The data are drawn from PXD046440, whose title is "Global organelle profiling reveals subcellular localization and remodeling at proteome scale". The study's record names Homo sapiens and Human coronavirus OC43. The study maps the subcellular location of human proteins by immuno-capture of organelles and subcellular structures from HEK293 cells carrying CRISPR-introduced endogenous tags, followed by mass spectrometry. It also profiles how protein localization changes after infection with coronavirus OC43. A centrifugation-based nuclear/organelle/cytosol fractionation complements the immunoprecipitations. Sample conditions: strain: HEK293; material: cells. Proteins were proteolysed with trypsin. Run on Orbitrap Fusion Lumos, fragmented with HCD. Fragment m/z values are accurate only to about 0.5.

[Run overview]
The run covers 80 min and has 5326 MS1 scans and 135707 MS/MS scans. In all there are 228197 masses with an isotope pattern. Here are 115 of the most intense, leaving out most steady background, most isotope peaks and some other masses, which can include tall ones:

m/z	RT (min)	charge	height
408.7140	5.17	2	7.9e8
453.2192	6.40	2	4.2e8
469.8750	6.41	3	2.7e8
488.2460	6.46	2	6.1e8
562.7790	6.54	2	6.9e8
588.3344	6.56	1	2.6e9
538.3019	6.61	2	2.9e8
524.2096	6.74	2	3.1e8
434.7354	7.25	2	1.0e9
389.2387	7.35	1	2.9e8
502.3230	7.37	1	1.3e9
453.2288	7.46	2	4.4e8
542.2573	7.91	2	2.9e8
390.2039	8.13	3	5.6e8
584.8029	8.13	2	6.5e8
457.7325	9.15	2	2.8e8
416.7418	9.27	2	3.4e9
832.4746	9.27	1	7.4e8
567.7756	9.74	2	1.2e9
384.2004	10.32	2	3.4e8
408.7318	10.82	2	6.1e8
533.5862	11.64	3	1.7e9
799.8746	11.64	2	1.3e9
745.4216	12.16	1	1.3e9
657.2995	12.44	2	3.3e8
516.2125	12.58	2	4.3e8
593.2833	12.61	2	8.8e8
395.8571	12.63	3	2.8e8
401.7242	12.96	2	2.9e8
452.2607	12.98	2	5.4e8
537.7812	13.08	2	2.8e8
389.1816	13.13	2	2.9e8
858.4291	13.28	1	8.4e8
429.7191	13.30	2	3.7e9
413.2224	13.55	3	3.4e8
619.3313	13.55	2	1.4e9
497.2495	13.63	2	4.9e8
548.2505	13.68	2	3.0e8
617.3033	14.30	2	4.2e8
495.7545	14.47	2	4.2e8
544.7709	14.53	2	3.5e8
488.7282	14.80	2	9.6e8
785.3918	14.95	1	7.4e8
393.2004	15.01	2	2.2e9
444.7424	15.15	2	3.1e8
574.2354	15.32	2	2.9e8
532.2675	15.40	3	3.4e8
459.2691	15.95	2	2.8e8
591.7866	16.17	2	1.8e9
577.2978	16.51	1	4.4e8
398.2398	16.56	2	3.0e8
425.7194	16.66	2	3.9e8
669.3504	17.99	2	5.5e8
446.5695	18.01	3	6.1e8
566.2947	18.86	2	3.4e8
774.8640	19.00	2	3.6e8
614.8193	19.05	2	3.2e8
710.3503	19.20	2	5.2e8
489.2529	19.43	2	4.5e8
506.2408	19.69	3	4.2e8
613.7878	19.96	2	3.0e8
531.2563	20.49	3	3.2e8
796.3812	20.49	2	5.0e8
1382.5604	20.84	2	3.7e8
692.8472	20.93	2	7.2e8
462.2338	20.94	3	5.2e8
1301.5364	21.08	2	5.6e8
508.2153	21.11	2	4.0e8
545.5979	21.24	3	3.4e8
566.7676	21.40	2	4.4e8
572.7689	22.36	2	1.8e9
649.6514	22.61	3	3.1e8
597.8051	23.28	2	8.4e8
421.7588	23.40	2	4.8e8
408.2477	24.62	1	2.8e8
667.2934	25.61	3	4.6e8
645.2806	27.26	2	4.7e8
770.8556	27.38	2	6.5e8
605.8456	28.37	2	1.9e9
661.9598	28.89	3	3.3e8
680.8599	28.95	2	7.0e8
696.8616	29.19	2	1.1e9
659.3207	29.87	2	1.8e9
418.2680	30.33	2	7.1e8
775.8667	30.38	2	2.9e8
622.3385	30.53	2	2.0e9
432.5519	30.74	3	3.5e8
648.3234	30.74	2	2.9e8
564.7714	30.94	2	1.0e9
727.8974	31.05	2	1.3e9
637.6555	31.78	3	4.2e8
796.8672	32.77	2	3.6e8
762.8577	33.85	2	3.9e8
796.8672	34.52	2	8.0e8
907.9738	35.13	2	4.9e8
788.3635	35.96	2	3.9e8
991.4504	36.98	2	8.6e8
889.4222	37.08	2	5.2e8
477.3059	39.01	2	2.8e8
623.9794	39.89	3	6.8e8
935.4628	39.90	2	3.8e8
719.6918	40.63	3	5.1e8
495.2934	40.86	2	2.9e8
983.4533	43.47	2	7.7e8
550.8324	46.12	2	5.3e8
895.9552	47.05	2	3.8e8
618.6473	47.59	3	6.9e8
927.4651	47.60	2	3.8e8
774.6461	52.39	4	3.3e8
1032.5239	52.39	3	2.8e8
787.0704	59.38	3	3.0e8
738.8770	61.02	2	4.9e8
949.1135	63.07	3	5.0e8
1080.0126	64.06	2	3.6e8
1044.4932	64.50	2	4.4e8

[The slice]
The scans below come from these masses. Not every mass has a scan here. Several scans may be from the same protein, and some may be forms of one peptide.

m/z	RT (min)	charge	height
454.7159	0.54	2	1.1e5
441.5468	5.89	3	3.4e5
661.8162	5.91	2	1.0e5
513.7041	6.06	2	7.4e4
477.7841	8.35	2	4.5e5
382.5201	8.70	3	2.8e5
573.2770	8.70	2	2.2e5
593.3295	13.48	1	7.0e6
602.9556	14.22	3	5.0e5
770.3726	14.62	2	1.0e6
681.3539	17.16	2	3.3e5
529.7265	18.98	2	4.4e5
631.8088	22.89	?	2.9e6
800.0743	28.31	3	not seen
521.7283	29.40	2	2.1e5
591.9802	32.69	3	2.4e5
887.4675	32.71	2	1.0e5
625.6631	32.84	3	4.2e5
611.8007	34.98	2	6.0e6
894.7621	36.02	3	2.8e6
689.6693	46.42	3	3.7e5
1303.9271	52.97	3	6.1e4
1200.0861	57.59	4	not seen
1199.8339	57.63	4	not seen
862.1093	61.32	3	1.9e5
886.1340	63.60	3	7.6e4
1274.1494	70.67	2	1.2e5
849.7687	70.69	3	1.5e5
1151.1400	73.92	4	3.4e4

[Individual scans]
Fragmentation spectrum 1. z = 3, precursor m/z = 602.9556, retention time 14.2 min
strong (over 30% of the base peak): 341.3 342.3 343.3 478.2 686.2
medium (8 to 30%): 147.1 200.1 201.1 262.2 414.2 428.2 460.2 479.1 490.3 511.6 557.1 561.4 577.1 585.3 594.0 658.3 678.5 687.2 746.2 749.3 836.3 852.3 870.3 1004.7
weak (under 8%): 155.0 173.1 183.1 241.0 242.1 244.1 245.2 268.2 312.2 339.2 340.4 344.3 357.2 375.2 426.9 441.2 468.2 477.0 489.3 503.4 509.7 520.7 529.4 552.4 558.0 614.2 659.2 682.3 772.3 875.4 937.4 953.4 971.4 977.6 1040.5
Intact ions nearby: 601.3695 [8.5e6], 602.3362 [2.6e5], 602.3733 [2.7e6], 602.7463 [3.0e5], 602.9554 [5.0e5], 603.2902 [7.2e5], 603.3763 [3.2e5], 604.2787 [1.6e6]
Assignment: RAAEEEPSTSATVPM(+15.99)SK, probability 0.99
From: RING-type E3 ubiquitin-protein ligase PPIL2 (PPIL2, Q13356)
Marked peaks: y1 = 147.1, a2 = 200.1, y7++ = 375.2, b4 = 428.2, y9-H2O++ or y4-H2O = 460.2, y4 = 478.2, y4 isotope = 479.1, y11++ = 561.4, y5 = 577.1, a6 = 658.3, b6 = 686.2, b6 isotope = 687.2, y14-NH3++ or y14-H2O++ = 746.2, y7 = 749.3, y8 = 836.3, b8-H2O = 852.3, b8 = 870.3, y9 = 937.4, b9-H2O = 953.4, b9 = 971.4

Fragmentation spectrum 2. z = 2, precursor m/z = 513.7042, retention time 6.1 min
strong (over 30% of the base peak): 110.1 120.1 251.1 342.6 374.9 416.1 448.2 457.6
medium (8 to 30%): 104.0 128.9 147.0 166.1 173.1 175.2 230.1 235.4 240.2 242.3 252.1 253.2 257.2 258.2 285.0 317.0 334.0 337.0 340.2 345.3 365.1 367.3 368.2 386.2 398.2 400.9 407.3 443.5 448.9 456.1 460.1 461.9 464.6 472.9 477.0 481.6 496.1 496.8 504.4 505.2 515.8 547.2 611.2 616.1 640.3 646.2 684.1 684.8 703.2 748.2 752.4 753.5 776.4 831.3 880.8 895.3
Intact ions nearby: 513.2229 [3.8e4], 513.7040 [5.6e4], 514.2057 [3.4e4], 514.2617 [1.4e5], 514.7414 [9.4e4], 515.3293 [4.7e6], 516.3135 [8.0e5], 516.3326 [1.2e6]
Assignment: MFHDDSM(+15.99)K, probability 0.99
From: Chromatin assembly factor 1 subunit B (CHAF1B, Q13112)
Marked peaks: imm H = 110.1, imm F = 120.1, y1 = 147.0, a2 = 251.1, y6++ = 374.9, b3-H2O = 398.2, b3 = 416.1, y7++ = 448.2, y4 = 496.1, y5 = 611.2, b5 = 646.2, y6 = 748.2, y7 = 895.3

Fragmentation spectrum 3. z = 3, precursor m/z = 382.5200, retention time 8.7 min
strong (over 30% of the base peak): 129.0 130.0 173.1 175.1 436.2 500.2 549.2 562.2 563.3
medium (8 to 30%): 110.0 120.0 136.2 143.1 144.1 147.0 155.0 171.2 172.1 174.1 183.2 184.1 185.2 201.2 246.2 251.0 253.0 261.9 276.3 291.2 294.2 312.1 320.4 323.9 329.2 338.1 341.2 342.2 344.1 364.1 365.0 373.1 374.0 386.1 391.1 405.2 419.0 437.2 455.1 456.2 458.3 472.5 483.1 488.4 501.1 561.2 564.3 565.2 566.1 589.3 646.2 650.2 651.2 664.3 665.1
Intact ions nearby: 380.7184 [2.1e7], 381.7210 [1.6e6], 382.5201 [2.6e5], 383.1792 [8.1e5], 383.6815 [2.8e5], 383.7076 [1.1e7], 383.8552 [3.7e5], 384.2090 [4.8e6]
Assignment: RDGGNPLC(+57.02)TR, probability 0.99
From: Vacuolar protein sorting-associated protein 11 homolog (VPS11, Q9H270)
Marked peaks: a1 = 129.0, y1 = 175.1, y2 = 276.3, y5++ = 323.9, b3 = 329.2, b4 = 386.1, y3 = 436.2, y3 isotope = 437.2, b5 = 500.2, b5 isotope = 501.1, y4 = 549.2, y5 = 646.2

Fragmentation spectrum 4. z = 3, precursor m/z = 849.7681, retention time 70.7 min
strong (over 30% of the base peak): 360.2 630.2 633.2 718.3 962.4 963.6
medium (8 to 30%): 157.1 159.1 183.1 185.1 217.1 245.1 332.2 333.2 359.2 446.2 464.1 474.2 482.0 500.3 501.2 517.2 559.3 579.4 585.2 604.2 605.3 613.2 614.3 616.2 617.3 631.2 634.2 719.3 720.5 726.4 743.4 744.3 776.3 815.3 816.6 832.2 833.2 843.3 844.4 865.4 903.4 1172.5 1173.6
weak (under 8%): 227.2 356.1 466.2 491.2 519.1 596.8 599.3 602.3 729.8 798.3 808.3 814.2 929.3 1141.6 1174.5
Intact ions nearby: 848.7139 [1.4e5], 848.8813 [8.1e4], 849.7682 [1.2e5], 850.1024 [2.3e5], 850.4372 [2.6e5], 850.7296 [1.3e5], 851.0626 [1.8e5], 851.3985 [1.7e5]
Assignment: AIFANLLPGNSYNPIPFPFDPDK, probability 0.99
From: 1-phosphatidylinositol 3-phosphate 5-kinase (PIKFYVE, Q9Y2I7)
Marked peaks: a2 = 157.1, b2 = 185.1, y2-NH3 = 245.1, b3 = 332.2, y3 = 359.2, y6++ = 360.2, y4 = 474.2, b5-NH3 = 500.3, b5 = 517.2, a6 = 602.3, y5-NH3 = 604.2, b6 = 630.2, b6 isotope = 631.2, y6 = 718.3, y6 isotope = 719.3, b7-NH3 = 726.4, b7 = 743.4, y7 = 865.4, y16++ = 903.4, y8 = 962.4, y8 isotope = 963.6, y10 = 1172.5, y10 isotope = 1173.6

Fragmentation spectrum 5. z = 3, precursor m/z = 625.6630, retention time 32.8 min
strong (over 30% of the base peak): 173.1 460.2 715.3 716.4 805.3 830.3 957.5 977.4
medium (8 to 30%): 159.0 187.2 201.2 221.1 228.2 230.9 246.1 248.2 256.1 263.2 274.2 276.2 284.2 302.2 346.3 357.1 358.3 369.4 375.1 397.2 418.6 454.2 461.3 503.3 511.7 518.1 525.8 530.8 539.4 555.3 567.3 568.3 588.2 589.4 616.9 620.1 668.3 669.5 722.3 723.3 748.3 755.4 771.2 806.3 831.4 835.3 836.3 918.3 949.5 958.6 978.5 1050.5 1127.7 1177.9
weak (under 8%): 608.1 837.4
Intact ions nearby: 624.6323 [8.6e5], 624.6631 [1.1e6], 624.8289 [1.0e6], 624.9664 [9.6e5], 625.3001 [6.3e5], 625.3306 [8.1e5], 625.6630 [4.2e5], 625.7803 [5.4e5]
Assignment: RLLALTSSDLGC(+57.02)QPSRT, probability 0.99
From: Transmembrane protein 192 (TMEM192, Q8IY95)
Marked peaks: y2 = 276.2, b5++ = 284.2, b4 = 454.2, y4 = 460.2, y4 isotope = 461.3, b11-H2O++ = 555.3, b5 = 567.3, b5 isotope = 568.3, y5 = 588.2, b6 = 668.3, b6 isotope = 669.5, y6 = 748.3, b7 = 755.4, y7 = 805.3, y7 isotope = 806.3, y8 = 918.3, b9 = 957.5, b9 isotope = 958.6, b11 = 1127.7

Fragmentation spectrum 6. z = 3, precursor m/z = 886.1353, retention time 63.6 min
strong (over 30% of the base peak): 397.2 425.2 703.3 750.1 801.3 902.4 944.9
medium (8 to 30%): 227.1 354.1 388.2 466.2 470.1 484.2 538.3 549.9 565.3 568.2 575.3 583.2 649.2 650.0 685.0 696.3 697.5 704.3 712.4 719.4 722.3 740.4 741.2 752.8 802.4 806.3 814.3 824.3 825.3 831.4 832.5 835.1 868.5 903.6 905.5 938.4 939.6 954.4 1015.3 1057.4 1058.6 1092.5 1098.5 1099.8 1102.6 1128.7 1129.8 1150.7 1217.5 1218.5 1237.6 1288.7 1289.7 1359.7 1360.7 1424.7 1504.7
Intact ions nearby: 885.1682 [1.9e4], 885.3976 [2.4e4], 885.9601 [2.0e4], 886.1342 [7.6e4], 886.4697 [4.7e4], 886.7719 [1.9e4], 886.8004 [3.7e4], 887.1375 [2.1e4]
Assignment: RLEALLQNC(+57.02)QAAC(+57.02)ALLQGAIESVK, probability 0.99
From: Puratrophin-1 (PLEKHG4, Q58EX7)
Marked peaks: b4 or b8++ = 470.1, b9++ = 549.9, b5-H2O = 565.3, y5 = 575.3, b5 = 583.2, b11++ = 649.2, b12++ = 685.0, b6 = 696.3, y7 = 703.3, y7 isotope = 704.3, b7-H2O = 806.3, y8-NH3 = 814.3, b7 = 824.3, b7 isotope = 825.3, y8 = 831.4, y8 isotope = 832.5, b8 = 938.4, b8 isotope = 939.6, y10 = 1057.4, b9 = 1098.5, y11 = 1128.7, y11 isotope = 1129.8, y12 = 1288.7, y13 = 1359.7, y13 isotope = 1360.7

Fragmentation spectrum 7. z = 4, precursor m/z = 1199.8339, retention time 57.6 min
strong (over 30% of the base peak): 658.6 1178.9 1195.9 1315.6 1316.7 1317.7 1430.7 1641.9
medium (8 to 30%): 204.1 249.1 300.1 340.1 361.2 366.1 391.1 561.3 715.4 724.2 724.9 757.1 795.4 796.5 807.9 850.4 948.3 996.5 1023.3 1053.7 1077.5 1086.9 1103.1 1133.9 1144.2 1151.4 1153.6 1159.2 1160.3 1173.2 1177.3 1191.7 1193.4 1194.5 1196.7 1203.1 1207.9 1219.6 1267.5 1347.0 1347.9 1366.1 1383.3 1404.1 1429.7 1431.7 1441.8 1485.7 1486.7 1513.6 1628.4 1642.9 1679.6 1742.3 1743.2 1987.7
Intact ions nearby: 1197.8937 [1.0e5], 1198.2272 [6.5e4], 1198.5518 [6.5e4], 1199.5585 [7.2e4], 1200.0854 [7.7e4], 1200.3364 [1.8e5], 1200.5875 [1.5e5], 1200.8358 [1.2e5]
Assignment: TFTSQHFVQTPNKPDVTNENVFC(+57.02)IYQSAINPPHYELIYQR, probability 0.90
From: Transmembrane protein 209 (TMEM209, Q96SK2)
Marked peaks: b2 = 249.1, y4-H2O or y8++ = 561.3, y10++ = 658.6, y11++ = 715.4, b14++ or y13++ = 807.9, b8 = 948.3, y16++ = 996.5, b19++ = 1086.9, b10 = 1177.3, b21++ = 1193.4, y10 = 1315.6, y10 isotope = 1316.7, b23++ = 1347.0, y11 = 1429.7

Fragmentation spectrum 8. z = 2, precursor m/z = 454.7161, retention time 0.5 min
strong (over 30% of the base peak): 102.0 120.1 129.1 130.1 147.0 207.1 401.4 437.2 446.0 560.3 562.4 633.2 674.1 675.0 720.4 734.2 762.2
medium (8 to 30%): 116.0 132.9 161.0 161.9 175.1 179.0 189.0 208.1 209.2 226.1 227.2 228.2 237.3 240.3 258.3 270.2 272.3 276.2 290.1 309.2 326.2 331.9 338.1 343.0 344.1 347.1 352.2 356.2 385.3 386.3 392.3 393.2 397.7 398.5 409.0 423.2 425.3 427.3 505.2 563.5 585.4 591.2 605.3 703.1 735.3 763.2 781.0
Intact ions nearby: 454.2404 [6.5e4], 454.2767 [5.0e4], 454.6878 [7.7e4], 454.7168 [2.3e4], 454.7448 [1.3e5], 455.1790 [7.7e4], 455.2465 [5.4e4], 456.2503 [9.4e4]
Assignment: TSC(+57.02)GNITR, probability 0.85
From: Zinc finger protein 687 (ZNF687, Q8N1G0)
Marked peaks: a2 = 161.0, y1 = 175.1, b2 = 189.0, y2 = 276.2, p-H2O++ = 446.0, y5 = 560.3, b6 = 633.2, y6 = 720.4, b7 = 734.2, b7 isotope = 735.3

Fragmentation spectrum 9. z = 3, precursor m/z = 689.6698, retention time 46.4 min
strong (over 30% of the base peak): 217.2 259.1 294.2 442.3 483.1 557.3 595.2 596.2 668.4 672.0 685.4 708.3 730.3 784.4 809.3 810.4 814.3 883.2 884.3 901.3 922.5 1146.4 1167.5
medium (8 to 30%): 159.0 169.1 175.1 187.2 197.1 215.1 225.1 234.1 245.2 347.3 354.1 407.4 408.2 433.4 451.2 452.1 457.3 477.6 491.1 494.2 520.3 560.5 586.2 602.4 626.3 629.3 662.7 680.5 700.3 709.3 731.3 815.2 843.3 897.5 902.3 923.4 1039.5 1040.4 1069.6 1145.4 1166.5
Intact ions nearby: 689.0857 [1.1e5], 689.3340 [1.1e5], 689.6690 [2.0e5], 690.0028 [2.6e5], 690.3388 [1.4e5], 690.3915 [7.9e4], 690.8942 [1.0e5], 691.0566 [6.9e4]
Assignment: (+57.02)-VHYENNSPFLTITSMTR, probability 0.55 or VH(+57.02)YENNSPFLTITSMTR, probability 0.20
Too few site-determining ions to place the modification firmly.
From: Dolichyl-diphosphooligosaccharide--protein glycosyltransferase subunit 1 (RPN1, P04843), if the peptide is right
Marked peaks (first sequence): y1 = 175.1, y2-NH3 = 259.1, b2 = 294.2, b7++ = 451.2, b3 = 457.3, y4 = 494.2, b4 = 586.2, y5 = 595.2, b11++ = 680.5, b5 = 700.3, y6 = 708.3, y6 isotope = 709.3, y7 = 809.3, y7 isotope = 810.4, b6 = 814.3, b6 isotope = 815.2, b7 = 901.3, b7 isotope = 902.3, y8 = 922.5, y8 isotope = 923.4, y9 = 1069.6, b9 = 1145.4, y10 = 1166.5

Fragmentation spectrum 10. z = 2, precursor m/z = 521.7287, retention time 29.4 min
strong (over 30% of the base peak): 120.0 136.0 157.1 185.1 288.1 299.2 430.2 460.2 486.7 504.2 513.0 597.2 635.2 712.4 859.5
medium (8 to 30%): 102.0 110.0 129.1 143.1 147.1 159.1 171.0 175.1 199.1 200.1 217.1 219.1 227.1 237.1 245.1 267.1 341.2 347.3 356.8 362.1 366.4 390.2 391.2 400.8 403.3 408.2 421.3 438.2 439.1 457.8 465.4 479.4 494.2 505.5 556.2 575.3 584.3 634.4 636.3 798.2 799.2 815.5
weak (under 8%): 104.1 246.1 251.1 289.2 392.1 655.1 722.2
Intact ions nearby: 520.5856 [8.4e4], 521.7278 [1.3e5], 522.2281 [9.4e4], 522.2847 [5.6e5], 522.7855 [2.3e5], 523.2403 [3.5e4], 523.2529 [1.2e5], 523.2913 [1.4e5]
Assignment: EDYMTDLR, probability 0.99
From: Transmembrane protein 209 (TMEM209, Q96SK2)
Marked peaks: a1 = 102.0, imm M = 104.1, imm Y = 136.0, y1-H2O = 157.1, y1 = 175.1, a2 = 217.1, b2-H2O = 227.1, b2 = 245.1, y2 = 288.1, b3-H2O = 390.2, y3 = 403.3, b3 = 408.2, y4 = 504.2, p-H2O++ = 513.0, y5 = 635.2, y5 isotope = 636.3, y6 = 798.2, y6 isotope = 799.2

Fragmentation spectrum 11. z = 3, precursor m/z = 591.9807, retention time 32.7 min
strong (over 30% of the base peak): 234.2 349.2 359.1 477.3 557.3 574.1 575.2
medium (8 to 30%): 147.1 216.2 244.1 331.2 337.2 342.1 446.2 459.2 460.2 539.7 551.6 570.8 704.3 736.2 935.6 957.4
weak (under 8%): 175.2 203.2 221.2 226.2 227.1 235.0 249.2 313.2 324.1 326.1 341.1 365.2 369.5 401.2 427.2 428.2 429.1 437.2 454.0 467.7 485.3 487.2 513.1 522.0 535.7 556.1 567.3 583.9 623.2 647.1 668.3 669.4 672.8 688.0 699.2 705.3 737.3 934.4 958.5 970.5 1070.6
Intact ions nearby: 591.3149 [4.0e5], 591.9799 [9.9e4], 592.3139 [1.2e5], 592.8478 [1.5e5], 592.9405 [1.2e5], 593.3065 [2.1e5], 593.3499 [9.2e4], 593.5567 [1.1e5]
Compared with scan 5, this peptide measures about 101.05 Da lighter. Shared peaks include that scan's b5, b6 and b9. Moved by the same mass: that scan's y2 to 175.2 (y1 here), y4 to 359.1 (y3 here), y5 to 487.2 (y4 here), y6 to 647.1 (y5 here), y7 to 704.3 (y6 here).
Assignment: RLLALTSSDLGC(+57.02)QPSR, probability 0.99
From: Transmembrane protein 192 (TMEM192, Q8IY95)
Marked peaks: y1 = 175.2, y2-H2O or y4++ = 244.1, y3-H2O = 341.1, y3-NH3 = 342.1, y3 = 359.1, b3-H2O = 365.2, b4-NH3 = 437.2, y4 = 487.2, b10++ = 535.7, b5 = 567.3, y5 = 647.1, b6 = 668.3, y6 = 704.3, y6 isotope = 705.3, b9 = 957.4, b9 isotope = 958.5, b10 = 1070.6

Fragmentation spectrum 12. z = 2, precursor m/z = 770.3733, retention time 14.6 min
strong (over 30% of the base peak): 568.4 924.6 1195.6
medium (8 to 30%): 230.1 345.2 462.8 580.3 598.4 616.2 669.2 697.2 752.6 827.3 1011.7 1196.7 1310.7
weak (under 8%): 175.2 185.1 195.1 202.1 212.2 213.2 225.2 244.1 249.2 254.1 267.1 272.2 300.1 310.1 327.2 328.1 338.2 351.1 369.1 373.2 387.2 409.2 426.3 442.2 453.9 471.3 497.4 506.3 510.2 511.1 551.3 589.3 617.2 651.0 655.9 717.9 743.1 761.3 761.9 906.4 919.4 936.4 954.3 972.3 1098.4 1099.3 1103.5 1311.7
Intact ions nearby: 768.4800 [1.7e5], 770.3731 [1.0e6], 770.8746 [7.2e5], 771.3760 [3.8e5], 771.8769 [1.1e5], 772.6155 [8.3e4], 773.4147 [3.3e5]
Assignment: TQDPSSPGTTPPQAR, probability 0.99
From: Chromatin assembly factor 1 subunit B (CHAF1B, Q13112)
Marked peaks: y1 = 175.2, a2 = 202.1, b2-H2O = 212.2, b2-NH3 = 213.2, b2 = 230.1, b3-H2O = 327.2, b3-NH3 = 328.1, b3 = 345.2, b4 = 442.2, y9++ = 462.8, y4 = 471.3, y10++ = 506.3, y5-NH3 = 551.3, y5 = 568.4, b6-H2O or y12++ = 598.4, b6 = 616.2, b6 isotope = 617.2, y13++ = 655.9, y6 = 669.2, y7-H2O or b8-H2O = 752.6, y8 = 827.3, y9-H2O = 906.4, y9 = 924.6, b10-H2O = 954.3, b10 = 972.3, y10 = 1011.7, y12 = 1195.6, y12 isotope = 1196.7, y13 = 1310.7, y13 isotope = 1311.7

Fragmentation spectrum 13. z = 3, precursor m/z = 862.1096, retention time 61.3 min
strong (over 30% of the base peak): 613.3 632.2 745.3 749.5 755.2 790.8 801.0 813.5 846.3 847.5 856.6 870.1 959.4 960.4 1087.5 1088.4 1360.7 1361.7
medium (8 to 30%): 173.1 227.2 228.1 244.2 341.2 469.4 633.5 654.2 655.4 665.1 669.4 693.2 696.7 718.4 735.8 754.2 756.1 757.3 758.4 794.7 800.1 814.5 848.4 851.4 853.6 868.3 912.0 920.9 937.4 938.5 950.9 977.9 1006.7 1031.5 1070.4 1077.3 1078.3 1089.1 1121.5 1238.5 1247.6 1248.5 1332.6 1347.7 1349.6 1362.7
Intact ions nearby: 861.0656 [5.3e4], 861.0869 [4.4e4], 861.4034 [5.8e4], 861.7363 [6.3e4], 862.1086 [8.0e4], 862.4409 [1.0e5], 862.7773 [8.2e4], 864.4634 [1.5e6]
Assignment: ADELYDRVDGLLHQLTLQSNQR, probability 0.90
From: Puratrophin-1 (PLEKHG4, Q58EX7)
Marked peaks: y5 = 632.2, y17+++ = 665.1, y11++ = 669.4, y6 = 745.3, b13++ = 749.5, y13++ = 754.2, y19+++ = 757.3, b14++ = 813.5, y7 = 846.3, b15++ = 870.1, b16++ = 920.9, y8 = 959.4, y8 isotope = 960.4, y9-NH3 = 1070.4, b9 = 1077.3, y9 = 1087.5, y9 isotope = 1088.4, b11 = 1247.6, b12 = 1360.7, b12 isotope = 1361.7

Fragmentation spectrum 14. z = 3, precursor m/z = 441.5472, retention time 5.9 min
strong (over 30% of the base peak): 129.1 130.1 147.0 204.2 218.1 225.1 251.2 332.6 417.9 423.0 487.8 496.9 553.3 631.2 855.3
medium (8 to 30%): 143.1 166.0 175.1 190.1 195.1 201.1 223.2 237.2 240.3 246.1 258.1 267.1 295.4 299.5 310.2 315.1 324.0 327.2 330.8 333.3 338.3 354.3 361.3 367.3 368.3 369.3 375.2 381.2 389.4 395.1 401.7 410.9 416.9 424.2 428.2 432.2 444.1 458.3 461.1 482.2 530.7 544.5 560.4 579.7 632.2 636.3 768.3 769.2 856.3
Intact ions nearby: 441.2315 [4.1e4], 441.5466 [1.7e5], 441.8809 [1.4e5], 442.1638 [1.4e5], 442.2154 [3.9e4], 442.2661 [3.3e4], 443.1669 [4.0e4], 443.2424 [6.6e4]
Assignment: GC(+57.02)LHSHGLQEGK, probability 0.99
From: M-phase inducer phosphatase 1 (CDC25A, P30304)
Marked peaks: y1-H2O = 129.1, y1 = 147.0, y2 = 204.2, b2 = 218.1, y3-H2O = 315.1, y3 = 333.3, b7++ = 375.2, y8++ = 428.2, y4-NH3 = 444.1, y4 = 461.1, y9++ = 496.9, y10++ = 553.3, b10++ = 560.4, y6 = 631.2, y7 = 768.3, y8 = 855.3, y8 isotope = 856.3

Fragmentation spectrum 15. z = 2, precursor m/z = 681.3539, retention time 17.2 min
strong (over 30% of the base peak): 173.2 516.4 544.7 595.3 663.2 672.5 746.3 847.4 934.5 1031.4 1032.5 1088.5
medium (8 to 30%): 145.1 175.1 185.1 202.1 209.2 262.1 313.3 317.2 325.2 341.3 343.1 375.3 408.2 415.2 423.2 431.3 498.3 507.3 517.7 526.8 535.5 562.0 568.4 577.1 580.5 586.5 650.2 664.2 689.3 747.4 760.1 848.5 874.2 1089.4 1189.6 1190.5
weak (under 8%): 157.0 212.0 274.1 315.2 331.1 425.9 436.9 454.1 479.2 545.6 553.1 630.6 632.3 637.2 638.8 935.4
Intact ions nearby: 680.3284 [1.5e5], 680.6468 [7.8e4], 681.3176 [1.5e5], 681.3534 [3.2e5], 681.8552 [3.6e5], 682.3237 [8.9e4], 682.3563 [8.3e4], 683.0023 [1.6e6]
Assignment: TATGPSTGGGTVISR, probability 0.99
From: Zinc finger protein 687 (ZNF687, Q8N1G0)
Marked peaks: a2 = 145.1, y1-H2O = 157.0, b2 = 173.2, y1 = 175.1, y2 = 262.1, b3 = 274.1, b4-H2O = 313.3, b4 = 331.1, y3 = 375.3, y11++ = 516.4, y12++ = 544.7, y13++ = 595.3, y6 = 632.3, p-H2O++ = 672.5, y7 = 689.3, y8 = 746.3, y8 isotope = 747.4, y9 = 847.4, y9 isotope = 848.5, y10 = 934.5, y10 isotope = 935.4, y11 = 1031.4, y11 isotope = 1032.5, y12 = 1088.5, y12 isotope = 1089.4, y13 = 1189.6, y13 isotope = 1190.5

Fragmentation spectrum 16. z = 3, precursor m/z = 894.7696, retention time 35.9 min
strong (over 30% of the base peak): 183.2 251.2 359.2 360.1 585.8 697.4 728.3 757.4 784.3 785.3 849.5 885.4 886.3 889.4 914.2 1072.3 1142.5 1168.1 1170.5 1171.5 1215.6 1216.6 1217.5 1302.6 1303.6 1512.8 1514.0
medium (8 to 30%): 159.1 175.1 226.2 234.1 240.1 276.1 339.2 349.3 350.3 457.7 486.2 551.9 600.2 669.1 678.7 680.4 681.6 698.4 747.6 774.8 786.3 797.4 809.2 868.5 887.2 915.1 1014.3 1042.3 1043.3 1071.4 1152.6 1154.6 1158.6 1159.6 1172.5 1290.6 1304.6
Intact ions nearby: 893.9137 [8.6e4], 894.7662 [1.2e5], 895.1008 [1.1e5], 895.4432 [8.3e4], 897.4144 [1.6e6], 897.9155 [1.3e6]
Assignment: ERAEGGQGEQQPLSGSWTSPQLPSR, probability 0.99
From: 1-phosphatidylinositol 3-phosphate 5-kinase (PIKFYVE, Q9Y2I7)
Marked peaks: imm W = 159.1, y1 = 175.1, b3-H2O = 339.2, y6++ = 349.3, y3 = 359.2, b9++ = 457.7, b4 = 486.2, b11++ = 585.8, b6 = 600.2, y6 = 697.4, y6 isotope = 698.4, b7 = 728.3, y7 = 784.3, b8 = 785.3, b8 isotope = 786.3, b16-H2O++ = 797.4, y8-NH3 = 868.5, y8 = 885.4, y8 isotope = 886.3, y10 = 1158.6, b11 = 1170.5, b11 isotope = 1171.5, y11 = 1215.6, y11 isotope = 1216.6, y12 = 1302.6, y12 isotope = 1303.6, y14 = 1512.8

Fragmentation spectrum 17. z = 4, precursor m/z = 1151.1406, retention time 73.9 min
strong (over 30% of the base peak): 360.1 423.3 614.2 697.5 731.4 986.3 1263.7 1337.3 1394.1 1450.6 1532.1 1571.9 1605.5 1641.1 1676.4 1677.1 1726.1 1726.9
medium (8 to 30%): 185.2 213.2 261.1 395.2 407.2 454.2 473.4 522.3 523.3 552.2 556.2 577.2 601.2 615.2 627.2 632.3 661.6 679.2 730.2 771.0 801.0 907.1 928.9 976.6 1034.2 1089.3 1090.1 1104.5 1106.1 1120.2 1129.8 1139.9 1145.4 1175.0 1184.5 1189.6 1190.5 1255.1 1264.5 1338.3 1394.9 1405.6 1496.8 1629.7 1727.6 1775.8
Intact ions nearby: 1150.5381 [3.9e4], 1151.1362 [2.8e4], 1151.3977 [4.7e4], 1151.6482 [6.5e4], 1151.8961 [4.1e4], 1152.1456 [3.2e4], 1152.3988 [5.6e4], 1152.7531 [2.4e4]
Assignment: VLM(+15.99)LQEPLLVVAAFYILFFTVIIYVRLDFSITKDPAAEAR, probability 0.90
From: Dolichyl-diphosphooligosaccharide--protein glycosyltransferase subunit 1 (RPN1, P04843)
Marked peaks: a2 = 185.2, b2 = 213.2, b3 = 360.1, b4 = 473.4, b5 = 601.2, y6 = 614.2, y6 isotope = 615.2, b13++ = 697.5, b6 = 730.2, b14++ = 771.0, y17++ = 976.6, y21++ = 1189.6, y22++ = 1263.7, y29++ = 1676.4

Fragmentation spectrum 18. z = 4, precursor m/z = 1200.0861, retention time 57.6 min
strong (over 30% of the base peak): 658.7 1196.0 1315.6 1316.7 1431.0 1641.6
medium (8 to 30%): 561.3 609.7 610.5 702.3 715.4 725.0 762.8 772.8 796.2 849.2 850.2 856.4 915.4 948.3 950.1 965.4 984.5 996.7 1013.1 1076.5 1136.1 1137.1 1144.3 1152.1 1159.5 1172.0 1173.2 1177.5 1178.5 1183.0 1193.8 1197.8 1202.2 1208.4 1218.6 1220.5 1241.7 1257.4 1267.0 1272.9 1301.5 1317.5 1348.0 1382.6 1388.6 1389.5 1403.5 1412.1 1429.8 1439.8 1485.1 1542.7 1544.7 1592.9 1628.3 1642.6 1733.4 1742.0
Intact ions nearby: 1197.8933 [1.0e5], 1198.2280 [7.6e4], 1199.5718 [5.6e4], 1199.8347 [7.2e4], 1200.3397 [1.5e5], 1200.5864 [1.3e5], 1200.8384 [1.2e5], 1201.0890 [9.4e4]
Assignment: TFTSQHFVQTPNKPDVTNENVFC(+57.02)IYQSAINPPHYELIYQR via the M+1 peak, probability 0.25 or TFTSQHFVQTPN(+0.98)KPDVTNENVFC(+57.02)IYQSAINPPHYELIYQR, probability 0.25 or TFTSQHFVQTPNKPDVTNEN(+0.98)VFC(+57.02)IYQSAINPPHYELIYQR, probability 0.15 or TFTSQHFVQTPNKPDVTN(+0.98)ENVFC(+57.02)IYQSAINPPHYELIYQR, probability 0.15
From: Transmembrane protein 209 (TMEM209, Q96SK2), if the peptide is right
Marked peaks (first sequence): y4-H2O or y8++ = 561.3, y10++ = 658.7, b6 = 702.3, y11++ = 715.4, b7 = 849.2, b7 isotope = 850.2, b8 = 948.3, y7 = 984.5, y16++ = 996.7, b9 = 1076.5, y28+++ = 1137.1, b10-H2O = 1159.5, b10 = 1177.5, b10 isotope = 1178.5, b31+++ = 1193.8, y9 = 1218.6, b11-NH3 or b22-H2O++ = 1257.4, y10 = 1315.6, y33+++ = 1316.7, b12 = 1388.6, b12 isotope = 1389.5, y24++ or b25++ = 1485.1, y12 = 1542.7

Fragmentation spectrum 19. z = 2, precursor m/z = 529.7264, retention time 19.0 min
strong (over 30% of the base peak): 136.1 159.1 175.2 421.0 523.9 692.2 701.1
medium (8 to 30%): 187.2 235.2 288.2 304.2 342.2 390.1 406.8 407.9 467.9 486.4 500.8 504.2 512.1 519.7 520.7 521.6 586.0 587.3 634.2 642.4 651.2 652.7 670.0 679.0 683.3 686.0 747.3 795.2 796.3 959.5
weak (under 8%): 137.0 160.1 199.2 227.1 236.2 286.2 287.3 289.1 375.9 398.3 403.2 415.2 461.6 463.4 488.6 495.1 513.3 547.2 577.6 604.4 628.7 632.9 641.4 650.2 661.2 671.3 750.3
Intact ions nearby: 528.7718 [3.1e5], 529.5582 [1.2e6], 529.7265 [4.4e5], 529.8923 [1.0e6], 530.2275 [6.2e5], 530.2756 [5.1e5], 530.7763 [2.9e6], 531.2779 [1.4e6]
Compared with scan 10, this peptide measures about 16.00 Da heavier. Recurring here: that scan's y1, y2, y3 and y4. Shifted by that mass: scan 10's y5 to 651.2.
Assignment: EDYM(+15.99)TDLR, probability 0.99
From: Transmembrane protein 209 (TMEM209, Q96SK2)
Marked peaks: imm Y = 136.1, y1 = 175.2, b2-H2O = 227.1, y2 = 288.2, b3-H2O = 390.1, y3 = 403.2, y4 = 504.2, p-H2O++ = 520.7, y5-NH3 = 634.2, y5 = 651.2, y6-H2O = 796.3

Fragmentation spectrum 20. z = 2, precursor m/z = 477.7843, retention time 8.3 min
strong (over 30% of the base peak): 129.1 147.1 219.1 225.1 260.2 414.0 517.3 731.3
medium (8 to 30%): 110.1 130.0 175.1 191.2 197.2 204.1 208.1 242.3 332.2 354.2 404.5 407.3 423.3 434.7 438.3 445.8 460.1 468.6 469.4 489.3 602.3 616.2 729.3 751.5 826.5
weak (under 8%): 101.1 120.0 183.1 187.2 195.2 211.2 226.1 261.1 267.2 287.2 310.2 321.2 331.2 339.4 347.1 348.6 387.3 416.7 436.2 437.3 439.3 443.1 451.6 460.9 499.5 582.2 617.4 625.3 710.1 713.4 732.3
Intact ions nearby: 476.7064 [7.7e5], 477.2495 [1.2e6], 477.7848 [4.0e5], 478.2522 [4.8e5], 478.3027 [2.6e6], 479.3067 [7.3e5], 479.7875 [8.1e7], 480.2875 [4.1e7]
Assignment: KPIVPTDGK, probability 0.98
From: M-phase inducer phosphatase 1 (CDC25A, P30304)
Marked peaks: a1 = 101.1, y1-H2O = 129.1, y1 = 147.1, y2-NH3 = 187.2, y2 = 204.1, b2-H2O = 208.1, b3-H2O = 321.2, b3 = 339.4, y8++ = 414.0, b4 = 438.3, p-H2O++ = 468.6, y5 = 517.3, y6 = 616.2, y6 isotope = 617.4, y7 = 729.3, b7 = 751.5, y8 = 826.5

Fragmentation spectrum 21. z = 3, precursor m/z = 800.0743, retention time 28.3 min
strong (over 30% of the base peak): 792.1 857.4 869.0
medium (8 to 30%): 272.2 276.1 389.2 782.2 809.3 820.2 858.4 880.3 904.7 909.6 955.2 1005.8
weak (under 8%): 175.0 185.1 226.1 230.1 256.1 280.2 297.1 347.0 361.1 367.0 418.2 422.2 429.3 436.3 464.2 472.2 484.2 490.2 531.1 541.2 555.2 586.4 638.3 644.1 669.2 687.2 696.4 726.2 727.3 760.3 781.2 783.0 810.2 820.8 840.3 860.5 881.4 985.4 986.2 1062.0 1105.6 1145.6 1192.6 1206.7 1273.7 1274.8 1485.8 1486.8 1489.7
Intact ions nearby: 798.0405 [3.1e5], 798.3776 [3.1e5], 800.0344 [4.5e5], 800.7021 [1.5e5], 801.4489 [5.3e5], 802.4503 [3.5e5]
Assignment: RPEAGGGALPQASPTVPPPGSSDPR, probability 0.90
From: Puratrophin-1 (PLEKHG4, Q58EX7)
Marked peaks: y1 = 175.0, a2 = 226.1, b5++ = 256.1, y2 = 272.2, b4-H2O = 436.3, b8 = 696.4, b9 = 809.3, b9 isotope = 810.2, y9 = 909.6, b12 = 1105.6, b13 = 1192.6, y12 = 1206.7, b16 = 1489.7

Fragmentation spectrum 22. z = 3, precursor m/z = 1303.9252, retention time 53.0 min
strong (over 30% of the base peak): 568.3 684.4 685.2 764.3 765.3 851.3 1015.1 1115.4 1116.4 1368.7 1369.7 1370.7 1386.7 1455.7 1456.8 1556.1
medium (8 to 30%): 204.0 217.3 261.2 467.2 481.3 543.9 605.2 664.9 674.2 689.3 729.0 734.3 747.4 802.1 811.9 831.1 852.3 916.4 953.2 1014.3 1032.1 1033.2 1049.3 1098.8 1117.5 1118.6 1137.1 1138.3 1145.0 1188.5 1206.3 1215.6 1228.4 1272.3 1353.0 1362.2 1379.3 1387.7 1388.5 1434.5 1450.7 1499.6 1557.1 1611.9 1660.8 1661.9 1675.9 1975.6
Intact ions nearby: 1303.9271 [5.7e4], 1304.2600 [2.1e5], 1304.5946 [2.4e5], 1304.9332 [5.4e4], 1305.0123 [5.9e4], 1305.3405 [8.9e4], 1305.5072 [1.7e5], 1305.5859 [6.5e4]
Assignment: FTTSC(+57.02)MTGYSPQLQGLSSGGSGSYSPGVTYSPVSGYNK, probability 0.90
From: Transmembrane protein 209 (TMEM209, Q96SK2)
Marked peaks: y2 = 261.2, y4 = 481.3, y5 = 568.3, y13++ = 685.2, y7-NH3 = 747.4, y7 = 764.3, y7 isotope = 765.3, b14++ = 802.1, y8 = 851.3, y8 isotope = 852.3, y9 = 1014.3, b9 = 1049.3, y10 = 1115.4, b24++ = 1228.4, y13 = 1368.7, y14 = 1455.7, y14 isotope = 1456.8

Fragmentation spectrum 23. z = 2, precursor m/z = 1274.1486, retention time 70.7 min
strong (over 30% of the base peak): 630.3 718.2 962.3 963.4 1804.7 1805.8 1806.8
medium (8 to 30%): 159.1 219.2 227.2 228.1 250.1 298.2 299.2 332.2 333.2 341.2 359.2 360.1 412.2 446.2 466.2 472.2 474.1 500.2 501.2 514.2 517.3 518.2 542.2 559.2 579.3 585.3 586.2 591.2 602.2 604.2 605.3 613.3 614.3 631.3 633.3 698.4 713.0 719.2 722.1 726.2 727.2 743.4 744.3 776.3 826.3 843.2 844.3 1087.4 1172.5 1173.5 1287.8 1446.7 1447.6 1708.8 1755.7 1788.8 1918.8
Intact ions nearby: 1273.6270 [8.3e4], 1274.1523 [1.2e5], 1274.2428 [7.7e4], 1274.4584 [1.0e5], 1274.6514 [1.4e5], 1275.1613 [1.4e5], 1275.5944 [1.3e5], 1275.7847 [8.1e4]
Same neutral mass as scan 4, at another charge and at about the same time. Shared peaks include that scan's b5, b6, b7, y3, y4, y6, y8 and y10.
Assignment: AIFANLLPGNSYNPIPFPFDPDK, probability 0.90
From: 1-phosphatidylinositol 3-phosphate 5-kinase (PIKFYVE, Q9Y2I7)
Marked peaks: b3 = 332.2, y3-H2O = 341.2, y3 = 359.2, y4 = 474.1, b5-NH3 = 500.2, b5 = 517.3, b5 isotope = 518.2, y5-NH3 = 604.2, b6-NH3 = 613.3, b6-NH3 isotope = 614.3, b6 = 630.3, b6 isotope = 631.3, y6 = 718.2, y6 isotope = 719.2, b7-NH3 = 726.2, b7 = 743.4, y8 = 962.3, y8 isotope = 963.4, y10 = 1172.5, y10 isotope = 1173.5, y16 = 1804.7

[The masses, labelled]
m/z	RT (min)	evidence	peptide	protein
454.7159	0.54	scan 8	TSC(+57.02)GNITR	ZNF687
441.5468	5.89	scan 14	GC(+57.02)LHSHGLQEGK	CDC25A
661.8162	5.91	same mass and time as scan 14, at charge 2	GC(+57.02)LHSHGLQEGK	CDC25A
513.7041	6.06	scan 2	MFHDDSM(+15.99)K	CHAF1B
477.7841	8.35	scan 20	KPIVPTDGK	CDC25A
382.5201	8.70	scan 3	RDGGNPLC(+57.02)TR	VPS11
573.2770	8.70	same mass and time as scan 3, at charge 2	RDGGNPLC(+57.02)TR	VPS11
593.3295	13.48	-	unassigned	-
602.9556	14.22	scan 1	RAAEEEPSTSATVPM(+15.99)SK	PPIL2
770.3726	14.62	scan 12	TQDPSSPGTTPPQAR	CHAF1B
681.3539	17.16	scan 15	TATGPSTGGGTVISR	ZNF687
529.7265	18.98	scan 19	EDYM(+15.99)TDLR	TMEM209
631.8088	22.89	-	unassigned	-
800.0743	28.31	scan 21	RPEAGGGALPQASPTVPPPGSSDPR	PLEKHG4
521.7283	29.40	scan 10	EDYMTDLR	TMEM209
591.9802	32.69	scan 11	RLLALTSSDLGC(+57.02)QPSR	TMEM192
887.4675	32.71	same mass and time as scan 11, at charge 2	RLLALTSSDLGC(+57.02)QPSR	TMEM192
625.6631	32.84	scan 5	RLLALTSSDLGC(+57.02)QPSRT	TMEM192
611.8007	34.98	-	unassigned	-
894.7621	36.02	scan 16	ERAEGGQGEQQPLSGSWTSPQLPSR	PIKFYVE
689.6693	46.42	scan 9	(+57.02)-VHYENNSPFLTITSMTR (uncertain)	RPN1, if the peptide is right
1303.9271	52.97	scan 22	FTTSC(+57.02)MTGYSPQLQGLSSGGSGSYSPGVTYSPVSGYNK	TMEM209
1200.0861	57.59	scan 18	TFTSQHFVQTPNKPDVTNENVFC(+57.02)IYQSAINPPHYELIYQR via the M+1 peak (only a guess)	TMEM209, if the peptide is right
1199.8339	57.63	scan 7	TFTSQHFVQTPNKPDVTNENVFC(+57.02)IYQSAINPPHYELIYQR	TMEM209
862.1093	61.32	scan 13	ADELYDRVDGLLHQLTLQSNQR	PLEKHG4
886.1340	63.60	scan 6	RLEALLQNC(+57.02)QAAC(+57.02)ALLQGAIESVK	PLEKHG4
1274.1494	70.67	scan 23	AIFANLLPGNSYNPIPFPFDPDK	PIKFYVE
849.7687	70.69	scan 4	AIFANLLPGNSYNPIPFPFDPDK	PIKFYVE
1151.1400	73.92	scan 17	VLM(+15.99)LQEPLLVVAAFYILFFTVIIYVRLDFSITKDPAAEAR	RPN1

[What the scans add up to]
- Scans 2 and 12: 2 peptides of Chromatin assembly factor 1 subunit B (CHAF1B, Q13112). These scans cover residues 227-234 and 424-438 of its 559 residues.
- Scans 4, 16 and 23: 2 peptides of 1-phosphatidylinositol 3-phosphate 5-kinase (PIKFYVE, Q9Y2I7). These scans cover residues 58-82 and 1626-1648 of its 2098 residues.
- Scans 5 and 11: 2 peptides of Transmembrane protein 192 (TMEM192, Q8IY95). These scans cover residues 255-271 of its 271 residues.
- Scans 6, 13 and 21: 3 peptides of Puratrophin-1 (PLEKHG4, Q58EX7). These scans cover residues 336-359, 424-445 and 704-728 of its 1191 residues.
- Scans 7, 10, 19 and 22: 3 peptides of Transmembrane protein 209 (TMEM209, Q96SK2). These scans cover residues 154-191, 233-240 and 473-512 of its 561 residues. Scan 18 may belong here too.
- Scans 8 and 15: 2 peptides of Zinc finger protein 687 (ZNF687, Q8N1G0). These scans cover residues 337-344 and 478-492 of its 1237 residues.
- Scans 14 and 20: 2 peptides of M-phase inducer phosphatase 1 (CDC25A, P30304). These scans cover residues 158-169 and 415-423 of its 524 residues.